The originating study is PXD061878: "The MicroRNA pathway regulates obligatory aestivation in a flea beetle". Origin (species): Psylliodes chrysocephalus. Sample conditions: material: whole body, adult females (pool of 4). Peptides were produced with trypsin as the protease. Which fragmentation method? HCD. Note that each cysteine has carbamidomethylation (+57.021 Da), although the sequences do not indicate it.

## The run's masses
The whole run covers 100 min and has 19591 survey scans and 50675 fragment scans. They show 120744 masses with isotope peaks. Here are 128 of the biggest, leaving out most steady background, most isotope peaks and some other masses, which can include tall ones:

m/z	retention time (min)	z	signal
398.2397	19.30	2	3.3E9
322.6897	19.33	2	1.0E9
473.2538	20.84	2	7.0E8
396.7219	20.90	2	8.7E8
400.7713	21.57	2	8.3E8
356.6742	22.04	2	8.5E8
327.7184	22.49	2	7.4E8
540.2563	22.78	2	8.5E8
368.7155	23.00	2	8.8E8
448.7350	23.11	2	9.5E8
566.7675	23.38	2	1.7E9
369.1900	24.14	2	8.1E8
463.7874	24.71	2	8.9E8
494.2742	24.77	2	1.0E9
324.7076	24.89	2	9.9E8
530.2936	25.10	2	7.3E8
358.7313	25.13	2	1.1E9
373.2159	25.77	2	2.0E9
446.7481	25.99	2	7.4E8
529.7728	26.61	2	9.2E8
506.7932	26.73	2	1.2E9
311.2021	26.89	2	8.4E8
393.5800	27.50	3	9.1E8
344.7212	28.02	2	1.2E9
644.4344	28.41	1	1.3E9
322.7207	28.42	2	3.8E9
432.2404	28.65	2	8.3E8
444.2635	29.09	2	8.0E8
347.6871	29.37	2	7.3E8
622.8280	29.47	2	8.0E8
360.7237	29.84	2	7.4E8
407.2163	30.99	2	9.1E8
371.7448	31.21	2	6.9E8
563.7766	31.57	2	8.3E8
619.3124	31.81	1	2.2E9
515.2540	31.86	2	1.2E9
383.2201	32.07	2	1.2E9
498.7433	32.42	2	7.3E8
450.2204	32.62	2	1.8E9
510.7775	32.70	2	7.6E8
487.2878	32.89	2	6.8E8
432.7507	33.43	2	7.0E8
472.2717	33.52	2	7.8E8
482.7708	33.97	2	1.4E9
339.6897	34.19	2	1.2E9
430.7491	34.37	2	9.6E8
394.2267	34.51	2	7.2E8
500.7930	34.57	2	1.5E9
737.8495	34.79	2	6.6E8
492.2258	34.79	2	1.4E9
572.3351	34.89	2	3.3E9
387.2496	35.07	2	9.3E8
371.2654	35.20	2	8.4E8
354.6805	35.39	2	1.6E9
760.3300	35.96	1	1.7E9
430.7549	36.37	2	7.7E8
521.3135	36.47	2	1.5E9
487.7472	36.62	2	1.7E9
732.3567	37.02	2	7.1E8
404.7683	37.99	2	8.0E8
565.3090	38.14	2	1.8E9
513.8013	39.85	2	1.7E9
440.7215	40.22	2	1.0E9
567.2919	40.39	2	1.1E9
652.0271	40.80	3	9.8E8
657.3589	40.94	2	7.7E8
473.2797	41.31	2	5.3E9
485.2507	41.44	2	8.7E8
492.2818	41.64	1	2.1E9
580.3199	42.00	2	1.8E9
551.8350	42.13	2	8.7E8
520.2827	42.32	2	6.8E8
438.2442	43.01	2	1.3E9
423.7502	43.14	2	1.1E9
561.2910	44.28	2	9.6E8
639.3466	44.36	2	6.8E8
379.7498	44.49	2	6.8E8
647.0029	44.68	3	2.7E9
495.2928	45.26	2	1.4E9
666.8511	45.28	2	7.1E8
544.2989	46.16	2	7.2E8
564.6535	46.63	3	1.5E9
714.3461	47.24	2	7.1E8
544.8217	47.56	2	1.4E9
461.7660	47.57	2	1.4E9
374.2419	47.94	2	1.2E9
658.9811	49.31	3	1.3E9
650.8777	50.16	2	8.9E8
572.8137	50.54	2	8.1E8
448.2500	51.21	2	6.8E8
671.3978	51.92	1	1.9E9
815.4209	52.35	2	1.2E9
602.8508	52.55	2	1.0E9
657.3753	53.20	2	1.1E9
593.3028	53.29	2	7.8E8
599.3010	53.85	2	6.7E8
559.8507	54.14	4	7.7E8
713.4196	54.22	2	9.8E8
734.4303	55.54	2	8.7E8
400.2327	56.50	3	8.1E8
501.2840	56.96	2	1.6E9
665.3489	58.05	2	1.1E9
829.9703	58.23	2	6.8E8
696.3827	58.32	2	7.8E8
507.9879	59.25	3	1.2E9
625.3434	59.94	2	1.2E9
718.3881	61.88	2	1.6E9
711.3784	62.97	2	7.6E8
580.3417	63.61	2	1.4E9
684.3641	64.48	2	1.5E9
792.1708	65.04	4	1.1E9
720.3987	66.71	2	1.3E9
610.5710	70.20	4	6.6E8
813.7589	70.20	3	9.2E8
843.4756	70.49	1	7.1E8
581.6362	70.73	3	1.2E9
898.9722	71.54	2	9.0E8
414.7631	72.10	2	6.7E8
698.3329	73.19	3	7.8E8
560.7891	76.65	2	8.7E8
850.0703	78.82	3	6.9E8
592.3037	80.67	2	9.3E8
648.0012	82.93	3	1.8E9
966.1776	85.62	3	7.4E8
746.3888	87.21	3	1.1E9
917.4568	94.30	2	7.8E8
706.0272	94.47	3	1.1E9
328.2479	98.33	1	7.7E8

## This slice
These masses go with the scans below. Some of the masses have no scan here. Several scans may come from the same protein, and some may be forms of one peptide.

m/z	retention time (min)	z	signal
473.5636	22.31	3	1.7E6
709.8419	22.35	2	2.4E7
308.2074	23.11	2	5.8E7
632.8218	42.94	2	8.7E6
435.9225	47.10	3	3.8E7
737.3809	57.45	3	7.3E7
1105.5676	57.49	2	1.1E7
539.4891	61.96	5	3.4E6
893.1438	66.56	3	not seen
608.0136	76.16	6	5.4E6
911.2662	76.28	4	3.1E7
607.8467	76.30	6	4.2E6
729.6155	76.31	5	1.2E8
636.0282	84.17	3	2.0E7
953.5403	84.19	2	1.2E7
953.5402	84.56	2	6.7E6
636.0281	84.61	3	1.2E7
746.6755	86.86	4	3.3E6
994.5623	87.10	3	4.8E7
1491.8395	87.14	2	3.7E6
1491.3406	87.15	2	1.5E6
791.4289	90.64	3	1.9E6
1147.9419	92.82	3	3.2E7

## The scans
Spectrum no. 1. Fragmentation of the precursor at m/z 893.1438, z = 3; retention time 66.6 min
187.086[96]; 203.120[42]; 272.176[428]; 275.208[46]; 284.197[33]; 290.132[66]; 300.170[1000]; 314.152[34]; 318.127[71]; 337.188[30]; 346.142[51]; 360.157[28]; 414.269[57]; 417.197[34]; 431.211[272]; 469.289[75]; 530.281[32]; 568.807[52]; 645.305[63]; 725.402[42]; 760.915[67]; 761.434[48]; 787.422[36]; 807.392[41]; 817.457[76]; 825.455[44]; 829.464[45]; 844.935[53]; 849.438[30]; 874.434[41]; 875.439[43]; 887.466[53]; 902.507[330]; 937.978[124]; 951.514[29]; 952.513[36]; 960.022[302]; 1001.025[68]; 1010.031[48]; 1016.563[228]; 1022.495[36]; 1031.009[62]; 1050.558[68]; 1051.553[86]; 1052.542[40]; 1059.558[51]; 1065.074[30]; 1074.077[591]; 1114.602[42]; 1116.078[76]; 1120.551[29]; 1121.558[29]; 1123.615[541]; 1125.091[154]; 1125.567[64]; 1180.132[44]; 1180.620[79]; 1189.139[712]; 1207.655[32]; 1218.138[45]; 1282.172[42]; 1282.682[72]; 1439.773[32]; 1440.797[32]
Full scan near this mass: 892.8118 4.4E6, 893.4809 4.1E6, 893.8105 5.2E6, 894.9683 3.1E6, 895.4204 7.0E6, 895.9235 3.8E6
Rank 1: IWMVDIDGLLALERPEGGLEGHKK picked at isotope +1
Confidence in the match: 0.99
Also possible: none in contention
Peak labels: 275.208: y(2), 469.289: y(4), 825.455: y(8), 1051.553: y(10), 1207.655: y(11), 725.402: y(13)^2, 760.915: y(14)^2, 817.457: y(15)^2, 902.507: y(17)^2, 960.022: y(18)^2, 1016.563: y(19)^2, 1074.077: y(20)^2, 1123.615: y(21)^2, 1189.139: y(22)^2, 1282.172: y(23)^2, 300.170: b(2), 431.211: b(3), 530.281: b(4), 645.305: b(5), 951.514: y(18)-NH3^2, 1065.074: y(20)-H2O^2, 1114.602: y(21)-H2O^2, 1180.132: y(22)-H2O^2, 1180.620: y(22)-NH3^2, 272.176: a(2), 284.197: internal-GLL, 290.132: internal-WM-CO, 318.127: internal-WM, 346.142: internal-MVD, 417.197: internal-WMV, 1282.682: y(23)^2 iso1

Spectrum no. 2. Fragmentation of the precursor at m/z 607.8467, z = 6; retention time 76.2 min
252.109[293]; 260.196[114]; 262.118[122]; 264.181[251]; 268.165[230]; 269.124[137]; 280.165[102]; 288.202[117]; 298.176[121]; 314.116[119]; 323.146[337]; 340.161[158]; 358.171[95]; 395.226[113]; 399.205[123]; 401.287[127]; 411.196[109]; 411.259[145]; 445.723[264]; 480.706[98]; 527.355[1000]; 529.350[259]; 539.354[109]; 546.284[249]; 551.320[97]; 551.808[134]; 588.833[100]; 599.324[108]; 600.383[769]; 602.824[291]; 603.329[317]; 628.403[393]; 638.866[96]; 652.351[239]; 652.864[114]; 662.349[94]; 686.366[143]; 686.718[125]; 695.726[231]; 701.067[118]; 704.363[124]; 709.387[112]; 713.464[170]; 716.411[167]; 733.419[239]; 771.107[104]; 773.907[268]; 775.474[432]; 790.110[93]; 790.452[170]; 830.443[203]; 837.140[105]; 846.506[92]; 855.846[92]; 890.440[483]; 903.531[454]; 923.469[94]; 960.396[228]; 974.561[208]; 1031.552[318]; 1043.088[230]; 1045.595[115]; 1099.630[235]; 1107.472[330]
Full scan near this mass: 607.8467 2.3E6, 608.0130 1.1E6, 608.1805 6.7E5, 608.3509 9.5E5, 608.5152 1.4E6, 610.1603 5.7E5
Rank 1: NHAPIKDFPAIVNEIKPSILIGASAAAGAFTPAVLK
Confidence in the match: 0.99
Also possible: none in contention
Peak labels: 260.196: y(2), 527.355: y(5), 264.181: y(5)^2, 628.403: y(6), 775.474: y(7), 846.506: y(8), 903.531: y(9), 974.561: y(10), 1045.595: y(11), 252.109: b(2), 323.146: b(3), 923.469: b(8), 546.284: b(10)^2, 602.824: b(11)^2, 652.351: b(12)^2, 709.387: b(13)^2, 773.907: b(14)^2, 830.443: b(15)^2, 1043.088: b(19)^2, 695.726: b(19)^3, 1099.630: b(20)^2, 733.419: b(20)^3, 771.107: b(21)^3, 790.110: b(22)^3, 268.165: internal-PAV, 280.165: internal-PSI-H2O, 298.176: internal-PSI, 411.259: internal-PSIL, 603.329: b(11)^2 iso1

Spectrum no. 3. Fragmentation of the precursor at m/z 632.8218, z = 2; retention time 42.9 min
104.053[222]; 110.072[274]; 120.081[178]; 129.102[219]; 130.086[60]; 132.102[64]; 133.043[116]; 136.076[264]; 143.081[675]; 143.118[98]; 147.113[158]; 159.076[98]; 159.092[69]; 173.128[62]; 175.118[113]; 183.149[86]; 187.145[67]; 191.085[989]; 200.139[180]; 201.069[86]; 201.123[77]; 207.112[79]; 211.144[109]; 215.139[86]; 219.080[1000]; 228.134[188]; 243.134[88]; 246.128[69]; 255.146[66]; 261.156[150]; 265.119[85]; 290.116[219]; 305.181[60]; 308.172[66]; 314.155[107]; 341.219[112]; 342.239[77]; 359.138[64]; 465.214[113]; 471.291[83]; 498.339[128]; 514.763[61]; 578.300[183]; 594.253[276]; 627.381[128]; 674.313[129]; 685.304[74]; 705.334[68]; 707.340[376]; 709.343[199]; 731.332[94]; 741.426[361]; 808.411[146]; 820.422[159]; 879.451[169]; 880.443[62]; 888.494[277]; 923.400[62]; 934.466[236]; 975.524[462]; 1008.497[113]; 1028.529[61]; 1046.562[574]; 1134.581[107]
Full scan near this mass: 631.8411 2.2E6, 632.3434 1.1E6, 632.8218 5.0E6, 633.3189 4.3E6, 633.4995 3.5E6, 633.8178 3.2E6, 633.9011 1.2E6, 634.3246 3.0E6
Rank 1: SMASFNERPII
Confidence in the match: 0.99
Also possible: none in contention
Peak labels: 132.102: y(1), 342.239: y(3), 498.339: y(4), 627.381: y(5), 741.426: y(6), 888.494: y(7), 975.524: y(8), 1046.562: y(9), 219.080: b(2), 290.116: b(3), 923.400: b(8), 201.069: b(2)-H2O, 359.138: b(4)-H2O, 191.085: a(2), 159.076: internal-AS, 183.149: internal-PI-CO, 211.144: internal-PI, 104.053: Imm-M, 120.081: Imm-F

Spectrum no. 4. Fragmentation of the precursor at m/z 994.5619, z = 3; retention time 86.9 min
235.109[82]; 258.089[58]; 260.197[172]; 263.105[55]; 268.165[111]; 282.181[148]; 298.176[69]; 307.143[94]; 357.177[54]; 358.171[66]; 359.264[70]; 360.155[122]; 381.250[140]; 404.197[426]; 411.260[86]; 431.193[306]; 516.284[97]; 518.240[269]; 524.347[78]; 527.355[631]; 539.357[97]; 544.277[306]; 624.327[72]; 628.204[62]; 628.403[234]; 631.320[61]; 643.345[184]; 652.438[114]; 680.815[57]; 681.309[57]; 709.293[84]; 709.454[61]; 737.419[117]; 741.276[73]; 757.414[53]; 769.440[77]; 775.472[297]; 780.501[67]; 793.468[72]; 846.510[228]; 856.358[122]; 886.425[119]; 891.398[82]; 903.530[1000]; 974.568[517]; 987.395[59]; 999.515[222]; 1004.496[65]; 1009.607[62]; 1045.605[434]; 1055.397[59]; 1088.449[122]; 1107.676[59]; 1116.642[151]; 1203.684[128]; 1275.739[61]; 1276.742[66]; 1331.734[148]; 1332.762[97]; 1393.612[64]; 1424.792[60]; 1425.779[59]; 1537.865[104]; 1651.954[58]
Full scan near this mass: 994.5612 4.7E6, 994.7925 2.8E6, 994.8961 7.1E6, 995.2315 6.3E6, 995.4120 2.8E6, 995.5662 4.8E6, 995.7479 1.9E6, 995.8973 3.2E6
Compared with scan 2, the neutral mass is about 660.37 Da lighter. The peaks in common include scan 2's y(2), y(5), y(6), y(7), y(8), y(9), y(10) and y(11). Moved by the same mass, divided by the ion's charge: that scan's b(20)^2 to 769.440 (b(14)^2 here).
Rank 1: DFPAIVNEIKPSILIGASAAAGAFTPAVLK
Confidence in the match: 0.99
Also possible: none in contention
Peak labels: 260.197: y(2), 359.264: y(3), 527.355: y(5), 628.403: y(6), 775.472: y(7), 846.510: y(8), 903.530: y(9), 974.568: y(10), 1045.605: y(11), 1116.642: y(12), 1203.684: y(13), 1331.734: y(15), 263.105: b(2), 360.155: b(3), 431.193: b(4), 544.277: b(5), 643.345: b(6), 886.425: b(8), 999.515: b(9), 1537.865: b(14), 769.440: b(14)^2, 235.109: a(2), 516.284: a(5), 268.165: internal-PAV, 282.181: internal-PAI, 298.176: internal-PSI, 357.177: internal-NEI, 381.250: internal-PAIV, 411.260: internal-PSIL, 524.347: internal-PSILI

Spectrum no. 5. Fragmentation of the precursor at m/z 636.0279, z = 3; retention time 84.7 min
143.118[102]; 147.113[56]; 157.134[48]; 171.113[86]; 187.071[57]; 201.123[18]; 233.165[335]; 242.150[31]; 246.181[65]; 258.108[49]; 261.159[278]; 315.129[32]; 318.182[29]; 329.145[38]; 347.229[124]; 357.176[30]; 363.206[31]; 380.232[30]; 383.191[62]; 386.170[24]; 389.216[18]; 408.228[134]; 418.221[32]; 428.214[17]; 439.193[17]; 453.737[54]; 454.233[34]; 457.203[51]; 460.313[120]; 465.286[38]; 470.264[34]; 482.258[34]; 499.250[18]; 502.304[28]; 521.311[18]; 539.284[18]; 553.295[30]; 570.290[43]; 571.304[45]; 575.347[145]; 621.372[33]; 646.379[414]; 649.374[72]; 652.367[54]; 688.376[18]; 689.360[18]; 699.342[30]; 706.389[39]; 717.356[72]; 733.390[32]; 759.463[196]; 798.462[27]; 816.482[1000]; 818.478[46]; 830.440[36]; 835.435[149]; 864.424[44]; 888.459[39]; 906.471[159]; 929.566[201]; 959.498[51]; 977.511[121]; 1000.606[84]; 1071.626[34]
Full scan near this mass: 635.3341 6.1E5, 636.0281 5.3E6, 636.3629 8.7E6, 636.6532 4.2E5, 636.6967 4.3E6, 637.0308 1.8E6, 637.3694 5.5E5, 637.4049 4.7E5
Rank 1: FLFLGAGEAAIGIADLTVK
Confidence in the match: 0.99
Also possible: none in contention
Peak labels: 147.113: y(1), 246.181: y(2), 347.229: y(3), 460.313: y(4), 575.347: y(5), 646.379: y(6), 759.463: y(7), 380.232: y(7)^2, 816.482: y(8), 929.566: y(9), 465.286: y(9)^2, 1000.606: y(10), 261.159: b(2), 408.228: b(3), 521.311: b(4), 649.374: b(6), 706.389: b(7), 835.435: b(8), 906.471: b(9), 977.511: b(10), 798.462: y(8)-H2O, 688.376: b(7)-H2O, 888.459: b(9)-H2O, 959.498: b(10)-H2O, 233.165: a(2), 621.372: a(6), 143.118: internal-LG-CO, 171.113: internal-LG, 187.071: internal-GE, 201.123: internal-TV, 242.150: internal-LGA, 258.108: internal-AGE, 315.129: internal-GAGE, 318.182: internal-FLG, 329.145: internal-AGEA, 357.176: internal-GIAD, 389.216: internal-FLGA

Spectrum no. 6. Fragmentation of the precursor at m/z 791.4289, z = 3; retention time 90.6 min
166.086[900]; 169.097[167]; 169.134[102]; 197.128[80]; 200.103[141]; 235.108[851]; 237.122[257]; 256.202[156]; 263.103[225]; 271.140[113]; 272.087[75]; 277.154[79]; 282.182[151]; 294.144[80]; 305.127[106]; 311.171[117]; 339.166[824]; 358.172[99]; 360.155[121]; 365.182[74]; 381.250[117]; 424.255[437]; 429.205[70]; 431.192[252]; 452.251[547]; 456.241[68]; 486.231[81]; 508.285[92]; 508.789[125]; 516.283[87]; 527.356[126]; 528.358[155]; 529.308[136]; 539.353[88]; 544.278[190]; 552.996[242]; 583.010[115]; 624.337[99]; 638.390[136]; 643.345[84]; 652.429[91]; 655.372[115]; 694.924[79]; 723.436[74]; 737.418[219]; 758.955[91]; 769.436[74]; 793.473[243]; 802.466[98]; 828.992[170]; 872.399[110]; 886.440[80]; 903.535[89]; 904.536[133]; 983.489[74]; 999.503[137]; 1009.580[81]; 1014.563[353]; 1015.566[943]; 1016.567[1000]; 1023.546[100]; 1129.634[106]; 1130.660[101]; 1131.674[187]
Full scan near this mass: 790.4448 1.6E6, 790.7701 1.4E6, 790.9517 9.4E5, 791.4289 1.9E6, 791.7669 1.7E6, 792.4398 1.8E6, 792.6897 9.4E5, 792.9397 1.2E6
Compared with scan 4, the neutral mass is about 609.40 Da lighter. Shared peaks include that scan's b(2), b(3), b(4), b(5), b(6), b(8), b(9) and b(14)^2.
Rank 1: DFPAIVNEIKPSILIGASAAAGAF
Confidence in the match: 0.90
Also possible: none in contention
Peak labels: 166.086: y(1), 237.122: y(2), 294.144: y(3), 365.182: y(4), 263.103: b(2), 360.155: b(3), 431.192: b(4), 544.278: b(5), 643.345: b(6), 886.440: b(8), 999.503: b(9), 769.436: b(14)^2, 235.108: a(2), 516.283: a(5), 200.103: internal-AAG, 271.140: internal-AAAG, 282.182: internal-PAI, 381.250: internal-PAIV, 624.337: internal-PAIVNE

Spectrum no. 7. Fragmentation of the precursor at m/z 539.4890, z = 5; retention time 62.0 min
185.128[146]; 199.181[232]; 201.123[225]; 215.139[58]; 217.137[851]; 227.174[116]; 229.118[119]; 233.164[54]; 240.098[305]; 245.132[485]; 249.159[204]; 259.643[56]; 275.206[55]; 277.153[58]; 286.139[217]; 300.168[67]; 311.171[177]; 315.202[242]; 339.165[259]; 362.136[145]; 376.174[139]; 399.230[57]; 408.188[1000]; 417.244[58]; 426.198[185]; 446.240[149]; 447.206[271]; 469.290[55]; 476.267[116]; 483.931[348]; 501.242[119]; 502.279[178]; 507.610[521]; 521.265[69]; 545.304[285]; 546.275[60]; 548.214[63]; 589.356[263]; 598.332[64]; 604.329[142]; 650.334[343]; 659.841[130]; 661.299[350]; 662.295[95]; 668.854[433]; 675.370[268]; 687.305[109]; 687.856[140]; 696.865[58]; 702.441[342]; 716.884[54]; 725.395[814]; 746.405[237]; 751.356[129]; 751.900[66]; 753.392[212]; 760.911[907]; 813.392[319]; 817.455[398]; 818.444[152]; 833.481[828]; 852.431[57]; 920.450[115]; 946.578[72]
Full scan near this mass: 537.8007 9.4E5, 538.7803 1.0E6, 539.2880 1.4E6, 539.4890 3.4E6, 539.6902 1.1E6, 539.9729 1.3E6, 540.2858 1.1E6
Rank 1: IWM[+15.9949]VDIDGLLALERPEGGLEGHKK picked at isotope +1
Confidence in the match: 0.99
Also possible: none in contention
Peak labels: 275.206: y(2), 469.290: y(4), 598.332: y(5), 604.329: y(11)^2, 668.854: y(12)^2, 446.240: y(12)^3, 725.395: y(13)^2, 483.931: y(13)^3, 760.911: y(14)^2, 507.610: y(14)^3, 817.455: y(15)^2, 545.304: y(15)^3, 300.168: b(2), 447.206: b(3), 546.275: b(4), 661.299: b(5), 659.841: y(12)-H2O^2, 716.884: y(13)-NH3^2, 751.900: y(14)-H2O^2, 286.139: internal-IDG, 362.136: internal-M[+15.9949]VD, 548.214: internal-WM[+15.9949]VD

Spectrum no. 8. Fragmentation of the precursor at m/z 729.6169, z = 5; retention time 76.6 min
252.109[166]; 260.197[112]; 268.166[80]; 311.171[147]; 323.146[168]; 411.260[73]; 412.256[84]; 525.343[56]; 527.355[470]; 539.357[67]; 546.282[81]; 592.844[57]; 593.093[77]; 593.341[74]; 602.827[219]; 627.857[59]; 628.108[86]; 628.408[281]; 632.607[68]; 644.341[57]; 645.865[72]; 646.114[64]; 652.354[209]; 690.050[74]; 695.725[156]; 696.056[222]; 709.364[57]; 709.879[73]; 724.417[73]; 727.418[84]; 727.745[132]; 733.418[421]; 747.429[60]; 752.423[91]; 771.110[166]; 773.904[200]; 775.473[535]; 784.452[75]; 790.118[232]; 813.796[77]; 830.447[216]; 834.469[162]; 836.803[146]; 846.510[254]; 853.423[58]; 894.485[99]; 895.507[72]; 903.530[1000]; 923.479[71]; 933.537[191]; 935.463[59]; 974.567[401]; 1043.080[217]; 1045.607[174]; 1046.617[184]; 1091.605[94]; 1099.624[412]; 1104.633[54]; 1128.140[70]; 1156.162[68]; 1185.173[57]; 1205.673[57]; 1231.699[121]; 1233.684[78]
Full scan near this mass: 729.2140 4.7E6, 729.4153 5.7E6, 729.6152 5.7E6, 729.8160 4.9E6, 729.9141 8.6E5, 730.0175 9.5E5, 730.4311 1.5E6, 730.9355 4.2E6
Rank 1: NHAPIKDFPAIVNEIKPSILIGASAAAGAFTPAVLK picked at isotope +2
Confidence in the match: 0.99
Also possible: none in contention
Peak labels: 260.197: y(2), 527.355: y(5), 628.408: y(6), 775.473: y(7), 846.510: y(8), 903.530: y(9), 974.567: y(10), 1045.607: y(11), 252.109: b(2), 323.146: b(3), 923.479: b(8), 546.282: b(10)^2, 602.827: b(11)^2, 773.904: b(14)^2, 830.447: b(15)^2, 894.485: b(16)^2, 1043.080: b(19)^2, 695.725: b(19)^3, 1099.624: b(20)^2, 733.418: b(20)^3, 1156.162: b(21)^2, 771.110: b(21)^3, 790.118: b(22)^3, 813.796: b(23)^3, 593.341: y(13)-H2O^2, 1104.633: y(23)-NH3^2, 268.166: internal-PAV, 411.260: internal-PSIL, 696.056: b(19)^3 iso1, 1046.617: y(11) iso1

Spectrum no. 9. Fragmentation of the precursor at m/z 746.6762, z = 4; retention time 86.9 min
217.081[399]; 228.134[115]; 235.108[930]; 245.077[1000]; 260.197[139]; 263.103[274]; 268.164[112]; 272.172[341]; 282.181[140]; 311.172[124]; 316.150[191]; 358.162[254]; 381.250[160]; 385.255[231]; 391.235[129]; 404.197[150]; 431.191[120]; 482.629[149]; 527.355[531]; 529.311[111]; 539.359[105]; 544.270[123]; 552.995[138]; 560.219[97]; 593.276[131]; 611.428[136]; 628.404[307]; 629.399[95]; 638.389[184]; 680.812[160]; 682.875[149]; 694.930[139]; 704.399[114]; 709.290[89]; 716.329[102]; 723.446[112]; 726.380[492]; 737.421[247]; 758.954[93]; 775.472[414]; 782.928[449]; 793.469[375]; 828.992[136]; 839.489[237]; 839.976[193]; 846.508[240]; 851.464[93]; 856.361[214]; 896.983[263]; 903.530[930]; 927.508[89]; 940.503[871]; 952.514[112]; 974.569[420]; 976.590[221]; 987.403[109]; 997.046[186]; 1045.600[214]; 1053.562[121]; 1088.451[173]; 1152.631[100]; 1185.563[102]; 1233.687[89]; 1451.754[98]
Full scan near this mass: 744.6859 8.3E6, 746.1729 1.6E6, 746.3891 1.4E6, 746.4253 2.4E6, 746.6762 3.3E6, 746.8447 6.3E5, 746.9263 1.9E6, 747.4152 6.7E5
Rank 1: DFPAIVNEIKPSILIGASAAAGAFTPAVLK picked at isotope +2
Confidence in the match: 0.90
Also possible: none in contention
Peak labels: 260.197: y(2), 527.355: y(5), 628.404: y(6), 775.472: y(7), 846.508: y(8), 903.530: y(9), 974.569: y(10), 1045.600: y(11), 263.103: b(2), 431.191: b(4), 235.108: a(2), 268.164: internal-PAV, 282.181: internal-PAI, 381.250: internal-PAIV

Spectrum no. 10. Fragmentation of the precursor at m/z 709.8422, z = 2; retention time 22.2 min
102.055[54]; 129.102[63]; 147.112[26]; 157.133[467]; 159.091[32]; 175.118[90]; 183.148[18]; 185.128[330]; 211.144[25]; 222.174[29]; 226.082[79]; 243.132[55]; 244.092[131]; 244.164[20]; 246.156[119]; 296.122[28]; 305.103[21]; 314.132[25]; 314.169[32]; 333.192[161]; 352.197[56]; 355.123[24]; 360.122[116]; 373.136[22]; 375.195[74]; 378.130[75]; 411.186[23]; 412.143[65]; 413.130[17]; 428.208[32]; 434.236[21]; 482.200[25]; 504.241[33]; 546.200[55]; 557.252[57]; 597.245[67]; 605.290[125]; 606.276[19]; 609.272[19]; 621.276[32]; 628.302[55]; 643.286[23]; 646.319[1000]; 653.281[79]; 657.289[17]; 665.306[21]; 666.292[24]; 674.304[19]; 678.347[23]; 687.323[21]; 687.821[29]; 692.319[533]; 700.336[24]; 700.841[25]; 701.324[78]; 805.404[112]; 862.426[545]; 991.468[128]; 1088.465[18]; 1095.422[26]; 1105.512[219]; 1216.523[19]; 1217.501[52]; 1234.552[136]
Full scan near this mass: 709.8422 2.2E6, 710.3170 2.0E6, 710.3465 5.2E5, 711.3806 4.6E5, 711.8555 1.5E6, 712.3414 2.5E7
Rank 1: ALENEGLSTEEAR
Confidence in the match: 0.99
Also possible: none in contention
Peak labels: 175.118: y(1), 246.156: y(2), 375.195: y(3), 504.241: y(4), 605.290: y(5), 692.319: y(6), 805.404: y(7), 862.426: y(8), 991.468: y(9), 1105.512: y(10), 1234.552: y(11), 185.128: b(2), 314.169: b(3), 428.208: b(4), 557.252: b(5), 674.304: y(6)-H2O, 609.272: y(11)-NH3^2, 411.186: b(4)-NH3, 597.245: b(6)-NH3, 157.133: a(2), 700.841: precursor-H2O^2, 701.324: precursor-NH3^2, 226.082: internal-EN-H2O, 243.132: internal-LE, 244.092: internal-EN, 355.123: internal-ENE-H2O, 373.136: internal-ENE, 102.055: Imm-E

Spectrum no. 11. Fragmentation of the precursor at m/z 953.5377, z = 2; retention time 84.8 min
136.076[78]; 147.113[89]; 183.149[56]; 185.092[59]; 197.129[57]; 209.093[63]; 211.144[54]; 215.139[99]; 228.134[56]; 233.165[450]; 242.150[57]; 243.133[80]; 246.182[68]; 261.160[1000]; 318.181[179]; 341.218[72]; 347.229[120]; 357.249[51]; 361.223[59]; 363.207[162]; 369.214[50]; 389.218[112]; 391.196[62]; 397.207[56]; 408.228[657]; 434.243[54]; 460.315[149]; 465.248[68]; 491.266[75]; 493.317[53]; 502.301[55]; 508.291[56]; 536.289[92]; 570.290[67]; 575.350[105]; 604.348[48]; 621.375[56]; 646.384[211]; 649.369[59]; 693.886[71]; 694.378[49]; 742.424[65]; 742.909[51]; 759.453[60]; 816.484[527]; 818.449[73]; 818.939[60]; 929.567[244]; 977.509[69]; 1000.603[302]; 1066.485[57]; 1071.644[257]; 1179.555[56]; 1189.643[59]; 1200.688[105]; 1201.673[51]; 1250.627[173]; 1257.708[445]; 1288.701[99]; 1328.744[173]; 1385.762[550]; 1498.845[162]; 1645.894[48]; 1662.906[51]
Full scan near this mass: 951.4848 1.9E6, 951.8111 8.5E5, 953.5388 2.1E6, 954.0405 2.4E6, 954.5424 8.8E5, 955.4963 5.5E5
Same neutral mass as scan 5, in a different charge state and at about the same time. Shared peaks include that scan's y(2), y(3), y(4), y(6), y(7), y(8), y(9) and y(10).
Rank 1: FLFLGAGEAAIGIADLTVK
Confidence in the match: 0.99
Also possible: none in contention
Peak labels: 147.113: y(1), 246.182: y(2), 347.229: y(3), 460.315: y(4), 646.384: y(6), 759.453: y(7), 816.484: y(8), 929.567: y(9), 1000.603: y(10), 1071.644: y(11), 1200.688: y(12), 1257.708: y(13), 1328.744: y(14), 1385.762: y(15), 1498.845: y(16), 261.160: b(2), 408.228: b(3), 649.369: b(6), 977.509: b(10), 233.165: a(2), 621.375: a(6), 197.129: internal-LT-H2O, 215.139: internal-LT, 242.150: internal-LGA, 318.181: internal-FLG, 389.218: internal-FLGA

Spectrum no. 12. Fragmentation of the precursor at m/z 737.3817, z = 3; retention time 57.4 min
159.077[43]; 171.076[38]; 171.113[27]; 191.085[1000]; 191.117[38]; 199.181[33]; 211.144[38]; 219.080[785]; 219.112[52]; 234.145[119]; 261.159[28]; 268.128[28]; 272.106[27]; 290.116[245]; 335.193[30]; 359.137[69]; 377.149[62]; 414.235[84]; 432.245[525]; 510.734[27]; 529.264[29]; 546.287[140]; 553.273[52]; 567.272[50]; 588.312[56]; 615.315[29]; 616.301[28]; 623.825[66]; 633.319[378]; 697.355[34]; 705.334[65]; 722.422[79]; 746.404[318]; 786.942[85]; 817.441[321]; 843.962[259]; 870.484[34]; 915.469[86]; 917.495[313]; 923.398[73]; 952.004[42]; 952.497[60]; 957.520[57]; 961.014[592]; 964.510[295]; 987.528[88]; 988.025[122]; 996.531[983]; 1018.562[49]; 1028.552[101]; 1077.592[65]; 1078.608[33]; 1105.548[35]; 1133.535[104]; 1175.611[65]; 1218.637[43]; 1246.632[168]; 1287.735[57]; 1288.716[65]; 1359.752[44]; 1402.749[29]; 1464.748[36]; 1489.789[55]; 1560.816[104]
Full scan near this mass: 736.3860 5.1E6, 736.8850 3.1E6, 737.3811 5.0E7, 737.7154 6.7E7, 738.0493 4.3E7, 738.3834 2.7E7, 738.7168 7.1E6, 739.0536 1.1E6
Against scan 3, the neutral mass is about 945.49 Da heavier. Recurring here: that scan's b(2), b(3) and b(8). Moved by the same mass: scan 3's y(1) to 1077.592 (y(10) here), y(3) to 1287.735 (y(12) here).
Rank 1: SMASFNERPIIFALSNPTSK
Confidence in the match: 0.99
Also possible: none in contention
Peak labels: 234.145: y(2), 335.193: y(3), 432.245: y(4), 546.287: y(5), 633.319: y(6), 746.404: y(7), 817.441: y(8), 964.510: y(9), 1077.592: y(10), 1287.735: y(12), 722.422: y(13)^2, 786.942: y(14)^2, 843.962: y(15)^2, 917.495: y(16)^2, 961.014: y(17)^2, 996.531: y(18)^2, 219.080: b(2), 290.116: b(3), 377.149: b(4), 923.398: b(8), 510.734: b(9)^2, 1133.535: b(10), 567.272: b(10)^2, 1246.632: b(11), 697.355: b(12)^2, 414.235: y(4)-H2O, 529.264: y(5)-NH3, 615.315: y(6)-H2O, 952.004: y(17)-H2O^2, 952.497: y(17)-NH3^2, 987.528: y(18)-H2O^2, 988.025: y(18)-NH3^2, 272.106: b(3)-H2O, 359.137: b(4)-H2O, 191.085: a(2), 1105.548: a(10), 1218.637: a(11), 159.077: internal-AS, 191.117: internal-FA-CO, 211.144: internal-PI, 219.112: internal-FA, 261.159: internal-IF

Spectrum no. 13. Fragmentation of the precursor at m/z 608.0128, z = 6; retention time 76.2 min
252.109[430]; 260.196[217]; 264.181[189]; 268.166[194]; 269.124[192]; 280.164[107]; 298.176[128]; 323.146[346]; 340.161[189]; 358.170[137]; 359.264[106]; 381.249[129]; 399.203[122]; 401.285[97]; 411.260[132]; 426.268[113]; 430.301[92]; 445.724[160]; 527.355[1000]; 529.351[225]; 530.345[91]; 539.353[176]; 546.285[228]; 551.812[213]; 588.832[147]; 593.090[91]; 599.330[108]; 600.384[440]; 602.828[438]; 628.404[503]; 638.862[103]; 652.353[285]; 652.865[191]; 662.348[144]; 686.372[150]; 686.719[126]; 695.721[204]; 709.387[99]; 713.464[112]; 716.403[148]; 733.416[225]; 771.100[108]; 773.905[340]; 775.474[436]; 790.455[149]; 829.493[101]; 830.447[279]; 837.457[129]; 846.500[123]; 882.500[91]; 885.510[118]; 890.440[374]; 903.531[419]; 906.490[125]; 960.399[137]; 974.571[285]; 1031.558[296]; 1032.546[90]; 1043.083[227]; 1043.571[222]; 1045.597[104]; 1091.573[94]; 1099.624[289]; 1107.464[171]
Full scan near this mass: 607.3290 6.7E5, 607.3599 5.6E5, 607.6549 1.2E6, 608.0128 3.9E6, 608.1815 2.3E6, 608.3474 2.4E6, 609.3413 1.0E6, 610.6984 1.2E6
Rank 1: NHAPIKDFPAIVNEIKPSILIGASAAAGAFTPAVLK picked at isotope +1
Confidence in the match: 0.99
Also possible: none in contention
Peak labels: 260.196: y(2), 359.264: y(3), 430.301: y(4), 527.355: y(5), 264.181: y(5)^2, 628.404: y(6), 775.474: y(7), 846.500: y(8), 903.531: y(9), 974.571: y(10), 1045.597: y(11), 252.109: b(2), 323.146: b(3), 1091.573: b(10), 546.285: b(10)^2, 602.828: b(11)^2, 652.353: b(12)^2, 709.387: b(13)^2, 773.905: b(14)^2, 830.447: b(15)^2, 1043.083: b(19)^2, 695.721: b(19)^3, 1099.624: b(20)^2, 733.416: b(20)^3, 771.100: b(21)^3, 829.493: y(8)-NH3, 885.510: y(9)-H2O, 268.166: internal-PAV, 280.164: internal-PSI-H2O, 298.176: internal-PSI, 381.249: internal-PAIV, 411.260: internal-PSIL, 426.268: internal-IKPS

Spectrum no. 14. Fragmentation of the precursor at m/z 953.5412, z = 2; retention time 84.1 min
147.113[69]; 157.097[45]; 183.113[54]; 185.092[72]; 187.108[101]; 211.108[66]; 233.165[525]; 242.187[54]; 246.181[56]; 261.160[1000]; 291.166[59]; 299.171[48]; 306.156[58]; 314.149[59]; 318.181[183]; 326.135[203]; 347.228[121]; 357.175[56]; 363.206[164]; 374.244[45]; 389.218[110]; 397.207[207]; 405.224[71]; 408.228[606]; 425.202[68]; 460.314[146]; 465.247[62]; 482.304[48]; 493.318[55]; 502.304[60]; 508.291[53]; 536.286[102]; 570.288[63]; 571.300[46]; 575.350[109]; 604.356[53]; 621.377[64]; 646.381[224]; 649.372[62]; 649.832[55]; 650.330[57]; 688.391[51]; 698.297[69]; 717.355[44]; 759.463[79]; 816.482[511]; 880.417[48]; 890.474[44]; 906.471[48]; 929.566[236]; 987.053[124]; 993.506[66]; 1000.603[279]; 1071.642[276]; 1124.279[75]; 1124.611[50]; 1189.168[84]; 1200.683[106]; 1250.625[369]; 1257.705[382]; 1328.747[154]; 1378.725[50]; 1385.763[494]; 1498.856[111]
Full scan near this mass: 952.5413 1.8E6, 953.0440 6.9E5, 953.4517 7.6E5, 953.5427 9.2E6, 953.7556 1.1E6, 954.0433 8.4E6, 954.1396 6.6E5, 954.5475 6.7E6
The same neutral mass as scan 5, in a different charge state. Shared peaks include that scan's y(2), y(3), y(4), y(6), y(7), y(8), y(9) and y(10).
Rank 1: FLFLGAGEAAIGIADLTVK
Confidence in the match: 0.99
Also possible: none in contention
Peak labels: 147.113: y(1), 246.181: y(2), 347.228: y(3), 460.314: y(4), 646.381: y(6), 759.463: y(7), 816.482: y(8), 929.566: y(9), 1000.603: y(10), 1071.642: y(11), 1200.683: y(12), 1257.705: y(13), 1328.747: y(14), 1385.763: y(15), 1498.856: y(16), 261.160: b(2), 408.228: b(3), 649.372: b(6), 906.471: b(9), 233.165: a(2), 621.377: a(6), 299.171: internal-LGAG, 318.181: internal-FLG, 357.175: internal-GIAD, 374.244: internal-LFL, 389.218: internal-FLGA

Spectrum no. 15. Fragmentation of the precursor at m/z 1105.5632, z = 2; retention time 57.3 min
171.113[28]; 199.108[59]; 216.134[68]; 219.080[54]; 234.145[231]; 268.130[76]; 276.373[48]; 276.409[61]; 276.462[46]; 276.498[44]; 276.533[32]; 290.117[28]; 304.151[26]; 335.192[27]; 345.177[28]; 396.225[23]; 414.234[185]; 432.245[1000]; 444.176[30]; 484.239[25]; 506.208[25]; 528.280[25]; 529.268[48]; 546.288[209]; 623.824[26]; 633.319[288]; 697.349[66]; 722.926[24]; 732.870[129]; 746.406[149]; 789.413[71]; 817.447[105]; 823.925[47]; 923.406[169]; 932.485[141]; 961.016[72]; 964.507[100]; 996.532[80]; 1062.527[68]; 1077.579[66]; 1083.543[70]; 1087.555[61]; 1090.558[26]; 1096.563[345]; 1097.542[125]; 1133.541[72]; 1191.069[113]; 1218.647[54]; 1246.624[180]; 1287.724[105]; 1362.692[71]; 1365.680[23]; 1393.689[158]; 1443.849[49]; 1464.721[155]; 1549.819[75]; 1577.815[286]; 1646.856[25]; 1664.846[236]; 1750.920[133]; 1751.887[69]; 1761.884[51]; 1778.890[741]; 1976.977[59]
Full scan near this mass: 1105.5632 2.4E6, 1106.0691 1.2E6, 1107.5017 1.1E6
Same neutral mass as scan 12, at another charge and at about the same time. The peaks in common include scan 12's y(5), y(6), y(7), y(8), y(9), y(12), y(17)^2 and y(18)^2.
Rank 1: SMASFNERPIIFALSNPTSK
Confidence in the match: 0.99
Also possible: none in contention
Peak labels: 234.145: y(2), 335.192: y(3), 432.245: y(4), 546.288: y(5), 633.319: y(6), 746.406: y(7), 817.447: y(8), 964.507: y(9), 1287.724: y(12), 1443.849: y(13), 961.016: y(17)^2, 996.532: y(18)^2, 219.080: b(2), 290.117: b(3), 923.406: b(8), 1133.541: b(10), 1246.624: b(11), 623.824: b(11)^2, 1393.689: b(12), 697.349: b(12)^2, 1464.721: b(13), 732.870: b(13)^2, 1577.815: b(14), 789.413: b(14)^2, 1664.846: b(15), 1778.890: b(16), 1976.977: b(18), 216.134: y(2)-H2O, 414.234: y(4)-H2O, 528.280: y(5)-H2O, 529.268: y(5)-NH3, 506.208: b(5)-H2O, 1646.856: b(15)-H2O, 823.925: b(15)-H2O^2, 1761.884: b(16)-NH3, 1549.819: a(14), 1096.563: precursor-H2O^2, 171.113: internal-PT-CO, 199.108: internal-PT

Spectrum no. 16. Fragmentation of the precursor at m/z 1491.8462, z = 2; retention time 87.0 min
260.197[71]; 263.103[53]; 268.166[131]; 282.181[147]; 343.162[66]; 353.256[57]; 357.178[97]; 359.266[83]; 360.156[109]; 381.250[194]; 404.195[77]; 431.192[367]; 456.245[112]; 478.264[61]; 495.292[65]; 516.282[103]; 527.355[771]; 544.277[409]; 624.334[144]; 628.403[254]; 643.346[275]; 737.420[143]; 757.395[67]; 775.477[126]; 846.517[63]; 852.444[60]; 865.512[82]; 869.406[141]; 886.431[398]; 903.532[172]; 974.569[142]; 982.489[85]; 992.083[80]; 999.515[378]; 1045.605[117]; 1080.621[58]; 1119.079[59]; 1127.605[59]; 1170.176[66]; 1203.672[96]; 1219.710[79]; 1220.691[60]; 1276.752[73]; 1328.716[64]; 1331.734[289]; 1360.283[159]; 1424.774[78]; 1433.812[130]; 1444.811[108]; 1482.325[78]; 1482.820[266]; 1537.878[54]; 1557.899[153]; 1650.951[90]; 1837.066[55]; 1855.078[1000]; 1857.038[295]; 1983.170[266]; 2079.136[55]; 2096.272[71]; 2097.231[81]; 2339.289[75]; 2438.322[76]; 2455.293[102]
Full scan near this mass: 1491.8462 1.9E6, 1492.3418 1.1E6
Rank 1: DFPAIVNEIKPSILIGASAAAGAFTPAVLK picked at isotope +1
Confidence in the match: 0.99
Also possible: none in contention
Peak labels: 260.197: y(2), 359.266: y(3), 527.355: y(5), 628.403: y(6), 775.477: y(7), 846.517: y(8), 903.532: y(9), 974.569: y(10), 1045.605: y(11), 1203.672: y(13), 1331.734: y(15), 1444.811: y(16), 1557.899: y(17), 1855.078: y(20), 1983.170: y(21), 992.083: y(21)^2, 2096.272: y(22), 1170.176: y(24)^2, 1219.710: y(25)^2, 1360.283: y(28)^2, 1433.812: y(29)^2, 263.103: b(2), 360.156: b(3), 431.192: b(4), 544.277: b(5), 643.346: b(6), 757.395: b(7), 886.431: b(8), 999.515: b(9), 1127.605: b(10), 1424.774: b(13), 1537.878: b(14), 1650.951: b(15), 2079.136: b(21), 2455.293: b(25), 1837.066: y(20)-H2O, 869.406: b(8)-NH3, 982.489: b(9)-NH3, 2438.322: b(25)-NH3, 516.282: a(5), 1482.325: precursor-H2O^2, 1482.820: precursor-NH3^2, 268.166: internal-PAV, 282.181: internal-PAI, 343.162: internal-VNE, 357.178: internal-NEI, 381.250: internal-PAIV, 456.245: internal-IVNE, 495.292: internal-PAIVN, 624.334: internal-PAIVNE

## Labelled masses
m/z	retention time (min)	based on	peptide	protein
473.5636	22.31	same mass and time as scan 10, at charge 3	ALENEGLSTEEAR	Malic enzyme (A0A9P0CCI7)
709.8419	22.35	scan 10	ALENEGLSTEEAR	Malic enzyme (A0A9P0CCI7)
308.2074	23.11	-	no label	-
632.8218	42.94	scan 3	SMASFNERPII	Malic enzyme (A0A9P0CCI7)
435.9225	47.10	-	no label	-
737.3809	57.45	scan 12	SMASFNERPIIFALSNPTSK	Malic enzyme (A0A9P0CCI7)
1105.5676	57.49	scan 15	SMASFNERPIIFALSNPTSK	Malic enzyme (A0A9P0CCI7)
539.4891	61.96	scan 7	IWM[+15.9949]VDIDGLLALERPEGGLEGHKK picked at isotope +1	Malic enzyme (A0A9P0CCI7)
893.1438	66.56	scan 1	IWMVDIDGLLALERPEGGLEGHKK picked at isotope +1	Malic enzyme (A0A9P0CCI7)
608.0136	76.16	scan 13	NHAPIKDFPAIVNEIKPSILIGASAAAGAFTPAVLK picked at isotope +1	Malic enzyme (A0A9P0CCI7)
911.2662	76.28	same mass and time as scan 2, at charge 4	NHAPIKDFPAIVNEIKPSILIGASAAAGAFTPAVLK	Malic enzyme (A0A9P0CCI7)
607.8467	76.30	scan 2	NHAPIKDFPAIVNEIKPSILIGASAAAGAFTPAVLK	Malic enzyme (A0A9P0CCI7)
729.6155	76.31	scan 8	NHAPIKDFPAIVNEIKPSILIGASAAAGAFTPAVLK picked at isotope +2	Malic enzyme (A0A9P0CCI7)
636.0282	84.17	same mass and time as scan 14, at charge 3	FLFLGAGEAAIGIADLTVK	Malic enzyme (A0A9P0CCI7)
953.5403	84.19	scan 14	FLFLGAGEAAIGIADLTVK	Malic enzyme (A0A9P0CCI7)
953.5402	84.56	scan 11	FLFLGAGEAAIGIADLTVK	Malic enzyme (A0A9P0CCI7)
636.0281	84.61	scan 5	FLFLGAGEAAIGIADLTVK	Malic enzyme (A0A9P0CCI7)
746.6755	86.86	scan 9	DFPAIVNEIKPSILIGASAAAGAFTPAVLK picked at isotope +2	Malic enzyme (A0A9P0CCI7)
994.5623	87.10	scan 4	DFPAIVNEIKPSILIGASAAAGAFTPAVLK	Malic enzyme (A0A9P0CCI7)
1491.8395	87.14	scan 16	DFPAIVNEIKPSILIGASAAAGAFTPAVLK picked at isotope +1	Malic enzyme (A0A9P0CCI7)
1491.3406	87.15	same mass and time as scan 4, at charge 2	DFPAIVNEIKPSILIGASAAAGAFTPAVLK	Malic enzyme (A0A9P0CCI7)
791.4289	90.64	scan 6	DFPAIVNEIKPSILIGASAAAGAF	Malic enzyme (A0A9P0CCI7)
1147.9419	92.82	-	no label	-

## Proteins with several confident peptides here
- Scans 1, 2, 3, 4, 5, 6, 7, 8, 9, 10, 11, 12, 13, 14, 15 and 16: 8 peptides of Malic enzyme (PSYICH_LOCUS2611, A0A9P0CCI7). These scans cover residues 332-363, 366-389 and 394-449 of its 613 residues.